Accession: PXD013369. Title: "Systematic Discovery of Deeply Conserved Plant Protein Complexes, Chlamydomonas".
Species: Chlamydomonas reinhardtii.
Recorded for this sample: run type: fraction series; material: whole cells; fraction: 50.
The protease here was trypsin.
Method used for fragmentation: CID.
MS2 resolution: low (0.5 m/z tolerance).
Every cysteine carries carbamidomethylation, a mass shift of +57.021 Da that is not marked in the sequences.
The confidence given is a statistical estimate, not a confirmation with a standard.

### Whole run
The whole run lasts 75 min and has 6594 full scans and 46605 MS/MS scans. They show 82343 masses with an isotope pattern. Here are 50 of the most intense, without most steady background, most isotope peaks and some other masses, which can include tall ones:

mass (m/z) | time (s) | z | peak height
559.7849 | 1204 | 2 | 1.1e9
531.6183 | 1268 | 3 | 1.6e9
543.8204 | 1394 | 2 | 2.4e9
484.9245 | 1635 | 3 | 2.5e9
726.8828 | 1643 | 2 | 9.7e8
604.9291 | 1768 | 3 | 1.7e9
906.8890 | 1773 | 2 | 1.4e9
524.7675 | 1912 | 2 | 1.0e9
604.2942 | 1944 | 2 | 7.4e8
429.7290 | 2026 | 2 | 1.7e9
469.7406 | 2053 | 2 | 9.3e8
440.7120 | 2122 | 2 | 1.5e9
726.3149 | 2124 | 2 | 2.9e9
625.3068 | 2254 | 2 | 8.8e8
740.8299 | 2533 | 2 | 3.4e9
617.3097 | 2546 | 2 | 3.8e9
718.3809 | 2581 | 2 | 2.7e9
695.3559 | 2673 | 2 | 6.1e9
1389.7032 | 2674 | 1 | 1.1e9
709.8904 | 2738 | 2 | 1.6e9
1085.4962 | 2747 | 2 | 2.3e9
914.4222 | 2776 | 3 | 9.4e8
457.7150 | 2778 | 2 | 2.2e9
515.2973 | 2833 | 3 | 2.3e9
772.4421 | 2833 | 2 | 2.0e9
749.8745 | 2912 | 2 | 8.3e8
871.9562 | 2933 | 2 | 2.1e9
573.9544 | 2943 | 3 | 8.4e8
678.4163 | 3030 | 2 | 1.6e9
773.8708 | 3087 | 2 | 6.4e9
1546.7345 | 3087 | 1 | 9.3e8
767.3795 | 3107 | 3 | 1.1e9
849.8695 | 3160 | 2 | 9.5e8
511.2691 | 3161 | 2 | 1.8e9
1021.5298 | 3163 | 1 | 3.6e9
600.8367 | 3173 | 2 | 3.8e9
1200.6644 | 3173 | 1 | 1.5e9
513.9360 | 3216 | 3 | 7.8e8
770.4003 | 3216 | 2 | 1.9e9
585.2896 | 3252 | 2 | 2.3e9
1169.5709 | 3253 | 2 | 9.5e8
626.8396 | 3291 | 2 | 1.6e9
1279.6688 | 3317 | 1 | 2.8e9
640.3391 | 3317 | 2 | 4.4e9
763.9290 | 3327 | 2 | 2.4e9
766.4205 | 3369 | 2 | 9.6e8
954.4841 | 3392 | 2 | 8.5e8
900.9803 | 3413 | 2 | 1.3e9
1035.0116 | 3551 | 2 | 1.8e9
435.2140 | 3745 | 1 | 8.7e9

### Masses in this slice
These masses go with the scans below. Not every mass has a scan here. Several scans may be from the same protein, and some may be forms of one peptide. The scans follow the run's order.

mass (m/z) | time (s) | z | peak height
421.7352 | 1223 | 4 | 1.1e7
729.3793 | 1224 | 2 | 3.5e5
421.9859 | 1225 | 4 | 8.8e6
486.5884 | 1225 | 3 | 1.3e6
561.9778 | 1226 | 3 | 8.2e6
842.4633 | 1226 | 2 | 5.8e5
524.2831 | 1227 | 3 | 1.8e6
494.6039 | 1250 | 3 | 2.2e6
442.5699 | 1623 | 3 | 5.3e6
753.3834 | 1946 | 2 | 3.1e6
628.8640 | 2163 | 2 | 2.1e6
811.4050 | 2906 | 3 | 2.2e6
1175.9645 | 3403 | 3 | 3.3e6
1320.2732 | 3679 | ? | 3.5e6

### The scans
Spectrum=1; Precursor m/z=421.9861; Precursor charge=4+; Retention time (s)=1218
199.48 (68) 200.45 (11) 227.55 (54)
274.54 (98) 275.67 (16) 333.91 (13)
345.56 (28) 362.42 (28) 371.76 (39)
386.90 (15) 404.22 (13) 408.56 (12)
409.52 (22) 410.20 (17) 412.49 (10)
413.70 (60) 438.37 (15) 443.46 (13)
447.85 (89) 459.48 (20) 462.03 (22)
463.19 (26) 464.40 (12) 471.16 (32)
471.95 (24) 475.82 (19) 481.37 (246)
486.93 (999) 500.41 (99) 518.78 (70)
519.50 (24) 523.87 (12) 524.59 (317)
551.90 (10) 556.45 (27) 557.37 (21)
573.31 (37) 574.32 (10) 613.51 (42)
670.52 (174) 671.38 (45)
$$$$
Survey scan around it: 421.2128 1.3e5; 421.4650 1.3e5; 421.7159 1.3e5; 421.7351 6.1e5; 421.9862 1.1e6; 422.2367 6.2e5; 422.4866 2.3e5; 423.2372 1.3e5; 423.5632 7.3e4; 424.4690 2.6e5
Proposed peptide: LLAFHAHHAINNAVR picked at isotope +1
Confidence in the match: very high
Source protein: HNH nuclease domain-containing protein (CHLRE_09g403900v5, A8J1M7)
Fragment matches:
a2 199.48
b2 227.55
y2 274.54
y3 345.56
y13^3+ 486.93
y14^3+ 524.59
b12^2+ 670.52

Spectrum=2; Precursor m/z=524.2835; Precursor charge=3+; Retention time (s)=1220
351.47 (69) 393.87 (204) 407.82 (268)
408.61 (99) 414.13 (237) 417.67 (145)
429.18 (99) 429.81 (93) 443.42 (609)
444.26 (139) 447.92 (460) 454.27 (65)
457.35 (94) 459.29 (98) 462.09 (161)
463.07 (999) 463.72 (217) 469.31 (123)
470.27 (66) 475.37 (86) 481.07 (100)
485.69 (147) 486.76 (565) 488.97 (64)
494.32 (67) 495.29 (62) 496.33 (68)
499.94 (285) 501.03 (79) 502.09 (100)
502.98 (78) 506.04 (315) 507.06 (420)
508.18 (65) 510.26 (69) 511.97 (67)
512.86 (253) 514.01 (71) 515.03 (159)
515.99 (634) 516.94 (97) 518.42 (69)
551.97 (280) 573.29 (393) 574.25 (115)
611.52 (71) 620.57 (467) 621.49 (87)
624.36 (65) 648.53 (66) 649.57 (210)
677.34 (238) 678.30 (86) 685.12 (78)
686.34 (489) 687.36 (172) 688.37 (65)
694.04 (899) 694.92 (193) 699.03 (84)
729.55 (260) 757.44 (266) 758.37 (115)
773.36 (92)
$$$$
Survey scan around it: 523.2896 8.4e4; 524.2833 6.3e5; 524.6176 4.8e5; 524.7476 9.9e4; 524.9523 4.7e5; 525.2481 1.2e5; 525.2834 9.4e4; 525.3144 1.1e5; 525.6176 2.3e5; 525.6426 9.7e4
Proposed peptide: LAFHAHHAINNAVR
Confidence in the match: very high
Source protein: HNH nuclease domain-containing protein (CHLRE_09g403900v5, A8J1M7)
Fragment matches:
b7^2+ 407.82
b8^2+ 443.42
y8^2+ 447.92
y4 459.29
y12^3+ 463.07
b4 469.31
y13^3+ 486.76
b9^2+ 499.94
y10^2+ 551.97
y5 573.29
y5 iso1 574.25
y11^2+ 620.57
b12^2+ 649.57
b6 677.34
b6 iso1 678.30
y6 686.34
y6 iso1 687.36
y12^2+ 694.04
b13^2+ 699.03
y13^2+ 729.55
y7 757.44
y7 iso1 758.37

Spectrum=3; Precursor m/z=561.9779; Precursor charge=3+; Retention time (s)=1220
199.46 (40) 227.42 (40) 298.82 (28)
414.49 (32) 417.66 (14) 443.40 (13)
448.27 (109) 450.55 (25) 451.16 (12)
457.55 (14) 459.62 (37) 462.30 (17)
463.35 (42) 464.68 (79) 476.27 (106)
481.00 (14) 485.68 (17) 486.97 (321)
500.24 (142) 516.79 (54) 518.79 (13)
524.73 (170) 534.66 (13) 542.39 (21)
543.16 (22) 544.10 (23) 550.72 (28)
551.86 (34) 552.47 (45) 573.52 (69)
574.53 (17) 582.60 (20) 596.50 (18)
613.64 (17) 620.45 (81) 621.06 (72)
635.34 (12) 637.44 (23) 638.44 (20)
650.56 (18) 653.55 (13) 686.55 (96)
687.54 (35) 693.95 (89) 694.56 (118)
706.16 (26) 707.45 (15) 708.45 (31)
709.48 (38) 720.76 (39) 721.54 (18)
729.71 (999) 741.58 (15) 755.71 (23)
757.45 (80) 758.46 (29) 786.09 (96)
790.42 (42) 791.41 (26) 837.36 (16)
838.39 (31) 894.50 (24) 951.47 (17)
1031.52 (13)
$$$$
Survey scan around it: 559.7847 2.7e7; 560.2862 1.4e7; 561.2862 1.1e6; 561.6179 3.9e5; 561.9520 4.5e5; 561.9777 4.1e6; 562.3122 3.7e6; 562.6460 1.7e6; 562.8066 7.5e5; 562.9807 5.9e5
Compared with scan 2, the neutral mass is about 113.08 Da heavier. The two peak together, so the shorter may have broken off the longer in the ion source. Shared peaks include scan 2's y5, y6, y7, y10^2+, y11^2+, y12^2+, y13^2+ and y13^3+. Shifted by that mass, divided by the ion's charge: that scan's b6 to 790.42 (b7 here), b7^2+ to 464.68 (b8^2+ here), b8^2+ to 500.24 (b9^2+ here), b12^2+ to 706.16 (b13^2+ here), b13^2+ to 755.71 (b14^2+ here).
Proposed peptide: LLAFHAHHAINNAVR
Confidence in the match: very high
Source protein: HNH nuclease domain-containing protein (CHLRE_09g403900v5, A8J1M7)
Fragment matches:
a2 199.46
b2 227.42
y4 459.62
b8^2+ 464.68
y13^3+ 486.97
b9^2+ 500.24
y14^3+ 524.73
y10^2+ 551.86
y5 573.52
y5 iso1 574.53
y11^2+ 620.45
y6 686.55
y6 iso1 687.54
y12^2+ 693.95
b13^2+ 706.16
y13^2+ 729.71
b14^2+ 755.71
y7 757.45
y7 iso1 758.46
y14^2+ 786.09
b7 790.42
b7 iso1 791.41
y8 894.50

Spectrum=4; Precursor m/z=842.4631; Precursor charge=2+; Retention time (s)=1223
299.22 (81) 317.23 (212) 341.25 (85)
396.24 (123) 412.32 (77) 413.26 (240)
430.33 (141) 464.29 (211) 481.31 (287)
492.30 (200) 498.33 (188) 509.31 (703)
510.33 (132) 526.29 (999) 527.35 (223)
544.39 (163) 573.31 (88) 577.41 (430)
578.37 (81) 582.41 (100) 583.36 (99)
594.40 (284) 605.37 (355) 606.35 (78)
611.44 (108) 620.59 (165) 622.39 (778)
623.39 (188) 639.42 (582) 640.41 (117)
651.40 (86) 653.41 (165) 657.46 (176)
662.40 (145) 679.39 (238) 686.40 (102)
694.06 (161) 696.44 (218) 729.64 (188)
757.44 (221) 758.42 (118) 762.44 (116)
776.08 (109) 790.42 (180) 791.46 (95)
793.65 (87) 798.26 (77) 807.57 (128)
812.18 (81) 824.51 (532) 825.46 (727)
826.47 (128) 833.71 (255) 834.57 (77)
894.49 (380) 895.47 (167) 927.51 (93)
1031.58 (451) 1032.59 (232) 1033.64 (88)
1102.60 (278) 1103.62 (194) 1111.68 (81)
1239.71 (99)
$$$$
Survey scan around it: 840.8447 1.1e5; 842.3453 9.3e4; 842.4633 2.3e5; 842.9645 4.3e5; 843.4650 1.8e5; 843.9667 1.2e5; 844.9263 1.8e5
The same neutral mass as scan 3, in a different charge state and at about the same time. Shared peaks include that scan's b7, y5, y6, y7, y8, y11^2+, y12^2+ and y13^2+.
Proposed peptide: LLAFHAHHAINNAVR
Confidence in the match: very high
Source protein: HNH nuclease domain-containing protein (CHLRE_09g403900v5, A8J1M7)
Fragment matches:
y5 573.31
b5 582.41
y11^2+ 620.59
b6 653.41
y6 686.40
y12^2+ 694.06
y13^2+ 729.64
y7 757.44
y7 iso1 758.42
b7 790.42
b7 iso1 791.46
prec-H2O^2+ 833.71
y8 894.49
y8 iso1 895.47
b8 927.51
y9 1031.58
y9 iso1 1032.59
y10 1102.60
y10 iso1 1103.62
b10 1111.68
y11 1239.71

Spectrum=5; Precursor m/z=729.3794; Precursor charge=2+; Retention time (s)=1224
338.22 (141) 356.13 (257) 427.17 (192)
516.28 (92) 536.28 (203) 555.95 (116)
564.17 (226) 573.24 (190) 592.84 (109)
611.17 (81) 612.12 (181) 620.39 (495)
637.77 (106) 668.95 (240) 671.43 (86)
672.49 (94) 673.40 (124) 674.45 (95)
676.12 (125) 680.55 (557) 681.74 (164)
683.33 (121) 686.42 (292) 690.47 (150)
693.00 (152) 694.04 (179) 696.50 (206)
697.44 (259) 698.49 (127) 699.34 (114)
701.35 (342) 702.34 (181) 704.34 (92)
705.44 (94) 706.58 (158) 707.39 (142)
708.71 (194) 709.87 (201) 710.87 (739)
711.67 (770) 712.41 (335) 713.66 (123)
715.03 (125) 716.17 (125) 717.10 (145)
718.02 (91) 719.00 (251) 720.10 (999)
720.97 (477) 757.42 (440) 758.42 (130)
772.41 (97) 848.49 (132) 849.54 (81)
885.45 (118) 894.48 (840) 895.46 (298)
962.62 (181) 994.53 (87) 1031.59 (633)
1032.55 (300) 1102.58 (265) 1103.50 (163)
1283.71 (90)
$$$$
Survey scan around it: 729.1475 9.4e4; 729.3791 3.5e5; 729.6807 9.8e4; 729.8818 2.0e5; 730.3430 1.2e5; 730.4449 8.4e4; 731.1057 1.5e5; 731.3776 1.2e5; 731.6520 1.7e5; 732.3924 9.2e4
Relative to scan 2, the neutral mass is about 113.08 Da lighter. Recurring here: that scan's y5, y6, y7, y11^2+ and y12^2+. Shifted by that mass: that scan's b4 to 356.13 (b3 here), b6 to 564.17 (b5 here).
Proposed peptide: AFHAHHAINNAVR
Confidence in the match: very high
Source protein: HNH nuclease domain-containing protein (CHLRE_09g403900v5, A8J1M7)
Fragment matches:
b3-H2O 338.22
b3 356.13
b4 427.17
y9^2+ 516.28
a5 536.28
b5 564.17
y5 573.24
y11^2+ 620.39
b6-H2O 683.33
y6 686.42
y12^2+ 694.04
b6 701.35
b6 iso1 702.34
prec-H2O^2+ 720.10
y7 757.42
y7 iso1 758.42
b7 772.41
b8 885.45
y8 894.48
y8 iso1 895.46
y9 1031.59
y9 iso1 1032.55
y10 1102.58
y10 iso1 1103.50
b12 1283.71

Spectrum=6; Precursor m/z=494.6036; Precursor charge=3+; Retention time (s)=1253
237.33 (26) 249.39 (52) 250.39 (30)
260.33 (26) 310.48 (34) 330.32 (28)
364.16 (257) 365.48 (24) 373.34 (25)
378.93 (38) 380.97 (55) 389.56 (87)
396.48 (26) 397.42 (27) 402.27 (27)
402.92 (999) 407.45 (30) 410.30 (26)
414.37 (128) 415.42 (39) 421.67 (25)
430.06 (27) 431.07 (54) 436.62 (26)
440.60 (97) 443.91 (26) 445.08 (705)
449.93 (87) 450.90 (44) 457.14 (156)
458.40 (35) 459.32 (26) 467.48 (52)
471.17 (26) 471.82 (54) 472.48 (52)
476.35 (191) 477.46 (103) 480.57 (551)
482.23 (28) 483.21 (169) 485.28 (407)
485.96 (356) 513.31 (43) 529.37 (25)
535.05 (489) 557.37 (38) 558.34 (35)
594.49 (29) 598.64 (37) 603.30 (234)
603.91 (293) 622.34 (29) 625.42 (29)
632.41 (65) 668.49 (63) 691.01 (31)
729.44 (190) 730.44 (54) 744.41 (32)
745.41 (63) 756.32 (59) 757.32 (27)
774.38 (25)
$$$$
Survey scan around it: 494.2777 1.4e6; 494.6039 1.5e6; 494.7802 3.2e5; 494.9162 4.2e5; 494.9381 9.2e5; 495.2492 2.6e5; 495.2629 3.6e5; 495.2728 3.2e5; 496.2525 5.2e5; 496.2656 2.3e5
Proposed peptide: YLHVAGDNLPARR
Confidence in the match: very high
Source protein: HNH nuclease domain-containing protein (CHLRE_09g403900v5, A8J1M7)
Fragment matches:
y6^2+ 364.16
y3 402.27
y11^3+ 402.92
b3 414.37
b3 iso1 415.42
y12^3+ or y8-H2O^2+ 440.60
y8^2+ 449.93
y9-H2O^2+ 476.35
b9-H2O^2+ 483.21
y9^2+ 485.28
b4 513.31
y10^2+ 535.05
y11^2+ 603.30
b7 756.32
b7 iso1 757.32

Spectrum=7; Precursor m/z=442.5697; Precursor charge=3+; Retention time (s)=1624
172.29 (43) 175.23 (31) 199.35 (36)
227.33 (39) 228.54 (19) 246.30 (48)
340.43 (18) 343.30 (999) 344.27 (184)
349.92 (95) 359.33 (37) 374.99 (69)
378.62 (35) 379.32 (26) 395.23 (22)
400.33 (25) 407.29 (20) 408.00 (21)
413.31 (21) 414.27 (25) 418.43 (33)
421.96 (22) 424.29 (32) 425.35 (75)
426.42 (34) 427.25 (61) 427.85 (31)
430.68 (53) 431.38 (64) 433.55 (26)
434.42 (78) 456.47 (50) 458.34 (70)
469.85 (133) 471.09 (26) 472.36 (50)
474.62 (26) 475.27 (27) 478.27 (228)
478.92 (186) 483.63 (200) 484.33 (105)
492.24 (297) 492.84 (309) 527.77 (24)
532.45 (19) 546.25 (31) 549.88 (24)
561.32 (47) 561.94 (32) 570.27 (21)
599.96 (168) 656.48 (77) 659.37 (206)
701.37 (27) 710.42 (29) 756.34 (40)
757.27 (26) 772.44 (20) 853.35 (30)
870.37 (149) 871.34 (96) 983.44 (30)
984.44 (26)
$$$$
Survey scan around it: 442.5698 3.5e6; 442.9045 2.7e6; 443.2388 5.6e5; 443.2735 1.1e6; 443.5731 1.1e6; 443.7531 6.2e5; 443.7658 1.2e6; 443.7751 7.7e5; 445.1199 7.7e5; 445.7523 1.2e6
Compared with scan 6, the neutral mass is about 156.10 Da lighter. The peaks in common include that scan's b3 and b7. Shifted by that mass: that scan's y3 to 246.30 (y2 here).
Proposed peptide: YLHVAGDNLPAR
Confidence in the match: very high
Source protein: HNH nuclease domain-containing protein (CHLRE_09g403900v5, A8J1M7)
Fragment matches:
y1 175.23
y2 246.30
y3 343.30
b3 414.27
y4 456.47
b9-H2O^2+ 483.63
b9^2+ 492.24
b7 756.34
b8 870.37
b8 iso1 871.34
b9 983.44

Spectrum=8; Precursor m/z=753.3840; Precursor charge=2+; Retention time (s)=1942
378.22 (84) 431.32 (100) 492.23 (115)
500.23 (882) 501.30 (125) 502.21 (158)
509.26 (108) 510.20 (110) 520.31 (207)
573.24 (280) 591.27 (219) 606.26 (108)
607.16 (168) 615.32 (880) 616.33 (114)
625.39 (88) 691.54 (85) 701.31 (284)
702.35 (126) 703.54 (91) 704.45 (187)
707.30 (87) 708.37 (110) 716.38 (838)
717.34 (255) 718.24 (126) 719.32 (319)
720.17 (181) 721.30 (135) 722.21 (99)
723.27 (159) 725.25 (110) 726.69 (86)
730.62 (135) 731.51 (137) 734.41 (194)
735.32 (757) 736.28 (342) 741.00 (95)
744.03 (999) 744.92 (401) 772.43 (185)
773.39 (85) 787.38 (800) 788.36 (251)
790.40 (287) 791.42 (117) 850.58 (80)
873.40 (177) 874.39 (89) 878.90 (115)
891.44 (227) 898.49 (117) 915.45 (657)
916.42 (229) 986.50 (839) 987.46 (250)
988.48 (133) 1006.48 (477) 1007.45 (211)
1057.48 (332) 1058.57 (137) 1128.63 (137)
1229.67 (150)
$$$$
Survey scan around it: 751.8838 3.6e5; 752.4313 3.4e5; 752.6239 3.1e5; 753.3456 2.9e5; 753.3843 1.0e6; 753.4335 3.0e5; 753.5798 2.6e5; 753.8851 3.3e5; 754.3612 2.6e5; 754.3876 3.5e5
Proposed peptide: YLTAAAQATDPVER
Confidence in the match: very high
Source protein: Oxysterol binding protein (CHLRE_16g670050v5, A0A2K3CUA5)
Fragment matches:
b3 378.22
b4-H2O 431.32
a5 492.23
y4 500.23
y4 iso1 501.30
b5-H2O 502.21
b5 520.31
b6-H2O 573.24
b6 591.27
y5 615.32
y5 iso1 616.33
b7-H2O 701.31
y6 716.38
y6 iso1 717.34
b7 719.32
b7 iso1 720.17
prec-H2O^2+ 744.03
b8-H2O 772.43
y7 787.38
y7 iso1 788.36
b8 790.40
b8 iso1 791.42
b9-H2O 873.40
b9 891.44
y8 915.45
y8 iso1 916.42
y9 986.50
y9 iso1 987.46
b10 1006.48
b10 iso1 1007.45
y10 1057.48
y10 iso1 1058.57
y11 1128.63
y12 1229.67

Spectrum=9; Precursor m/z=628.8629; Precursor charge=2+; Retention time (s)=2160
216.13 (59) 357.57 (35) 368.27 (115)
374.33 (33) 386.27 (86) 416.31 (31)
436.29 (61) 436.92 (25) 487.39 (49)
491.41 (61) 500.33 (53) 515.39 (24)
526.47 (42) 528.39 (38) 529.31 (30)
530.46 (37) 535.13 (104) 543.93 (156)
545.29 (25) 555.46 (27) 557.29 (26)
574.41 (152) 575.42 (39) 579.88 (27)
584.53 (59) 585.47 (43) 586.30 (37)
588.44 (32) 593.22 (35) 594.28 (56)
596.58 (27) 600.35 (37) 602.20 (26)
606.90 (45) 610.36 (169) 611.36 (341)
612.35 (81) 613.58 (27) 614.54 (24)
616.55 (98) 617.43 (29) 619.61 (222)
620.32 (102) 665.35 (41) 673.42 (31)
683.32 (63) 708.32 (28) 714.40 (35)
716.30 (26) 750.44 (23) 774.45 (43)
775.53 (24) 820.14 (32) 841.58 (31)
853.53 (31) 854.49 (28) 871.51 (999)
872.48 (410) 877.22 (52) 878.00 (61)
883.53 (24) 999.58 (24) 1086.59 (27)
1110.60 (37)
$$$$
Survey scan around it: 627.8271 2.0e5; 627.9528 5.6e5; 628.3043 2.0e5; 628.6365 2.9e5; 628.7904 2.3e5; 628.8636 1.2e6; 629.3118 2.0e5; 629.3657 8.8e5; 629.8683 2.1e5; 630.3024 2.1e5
Proposed peptide: GLSQPTVSIQVK
Confidence in the match: very high
Source protein: Oxysterol binding protein (CHLRE_16g670050v5, A0A2K3CUA5)
Fragment matches:
b4-H2O 368.27
y3 374.33
b4 386.27
y4 487.39
y10-H2O^2+ 535.13
y10^2+ 543.93
y5-NH3 557.29
y5 574.41
y5 iso1 575.42
b6 584.53
b7-H2O 665.35
y6 673.42
b7 683.32
y7 774.45
y7 iso1 775.53
y8-H2O 853.53
y8 871.51
y8 iso1 872.48
b9 883.53
y9 999.58
y10 1086.59
b11 1110.60

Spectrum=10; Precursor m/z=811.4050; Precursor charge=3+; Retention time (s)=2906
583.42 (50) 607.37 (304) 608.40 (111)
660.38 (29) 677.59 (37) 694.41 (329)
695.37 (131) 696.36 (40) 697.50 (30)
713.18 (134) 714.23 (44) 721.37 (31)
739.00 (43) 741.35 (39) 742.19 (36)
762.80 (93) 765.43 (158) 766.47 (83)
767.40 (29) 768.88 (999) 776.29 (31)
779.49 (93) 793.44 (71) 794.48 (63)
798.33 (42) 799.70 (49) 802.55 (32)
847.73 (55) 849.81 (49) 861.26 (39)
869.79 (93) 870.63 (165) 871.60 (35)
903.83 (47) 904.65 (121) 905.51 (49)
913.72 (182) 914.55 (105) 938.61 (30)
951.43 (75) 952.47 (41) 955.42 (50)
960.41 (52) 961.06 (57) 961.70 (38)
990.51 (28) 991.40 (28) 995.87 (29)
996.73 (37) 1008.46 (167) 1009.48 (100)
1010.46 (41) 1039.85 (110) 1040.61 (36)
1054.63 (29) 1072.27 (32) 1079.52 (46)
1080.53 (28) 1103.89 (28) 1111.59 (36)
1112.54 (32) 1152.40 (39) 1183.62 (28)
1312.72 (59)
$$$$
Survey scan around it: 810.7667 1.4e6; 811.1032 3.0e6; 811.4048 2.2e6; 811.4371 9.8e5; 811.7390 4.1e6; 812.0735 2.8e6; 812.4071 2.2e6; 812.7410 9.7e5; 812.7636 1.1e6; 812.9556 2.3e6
Proposed peptide: AGWLKPGEVTVSQAGWASPGYDR
Confidence in the match: very high
Source protein: HNH nuclease domain-containing protein (CHLRE_09g403900v5, A8J1M7)
Fragment matches:
y5 607.37
y5 iso1 608.40
y6 694.41
y6 iso1 695.37
b14^2+ 713.18
y7 765.43
y7 iso1 766.47
y21^3+ 768.88
b17^2+ 869.79
b18-H2O^2+ 904.65
b18^2+ 913.72
b9 938.61
y8 951.43
y8 iso1 952.47
y9 1008.46
y9 iso1 1009.48
y10 1079.52
y10 iso1 1080.53

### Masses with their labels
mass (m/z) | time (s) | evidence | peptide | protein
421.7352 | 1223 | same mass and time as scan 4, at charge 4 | LLAFHAHHAINNAVR | HNH nuclease domain-containing protein (A8J1M7)
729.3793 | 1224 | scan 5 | AFHAHHAINNAVR | HNH nuclease domain-containing protein (A8J1M7)
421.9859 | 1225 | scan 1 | LLAFHAHHAINNAVR picked at isotope +1 | HNH nuclease domain-containing protein (A8J1M7)
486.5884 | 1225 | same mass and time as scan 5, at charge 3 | AFHAHHAINNAVR | HNH nuclease domain-containing protein (A8J1M7)
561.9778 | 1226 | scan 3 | LLAFHAHHAINNAVR | HNH nuclease domain-containing protein (A8J1M7)
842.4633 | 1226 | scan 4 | LLAFHAHHAINNAVR | HNH nuclease domain-containing protein (A8J1M7)
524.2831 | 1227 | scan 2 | LAFHAHHAINNAVR | HNH nuclease domain-containing protein (A8J1M7)
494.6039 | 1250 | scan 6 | YLHVAGDNLPARR | HNH nuclease domain-containing protein (A8J1M7)
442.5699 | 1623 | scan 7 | YLHVAGDNLPAR | HNH nuclease domain-containing protein (A8J1M7)
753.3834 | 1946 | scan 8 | YLTAAAQATDPVER | Oxysterol binding protein (A0A2K3CUA5)
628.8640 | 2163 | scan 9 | GLSQPTVSIQVK | Oxysterol binding protein (A0A2K3CUA5)
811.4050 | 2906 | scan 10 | AGWLKPGEVTVSQAGWASPGYDR | HNH nuclease domain-containing protein (A8J1M7)
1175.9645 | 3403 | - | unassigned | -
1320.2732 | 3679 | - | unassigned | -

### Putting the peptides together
- Scans 1, 2, 3, 4, 5, 6, 7 and 10: 6 peptides of HNH nuclease domain-containing protein (CHLRE_09g403900v5, A8J1M7). These scans cover residues 271-321 of its 348 residues.
- Scans 8 and 9: 2 peptides of Oxysterol binding protein (CHLRE_16g670050v5, A0A2K3CUA5). These scans cover residues 107-120 and 188-199 of its 593 residues.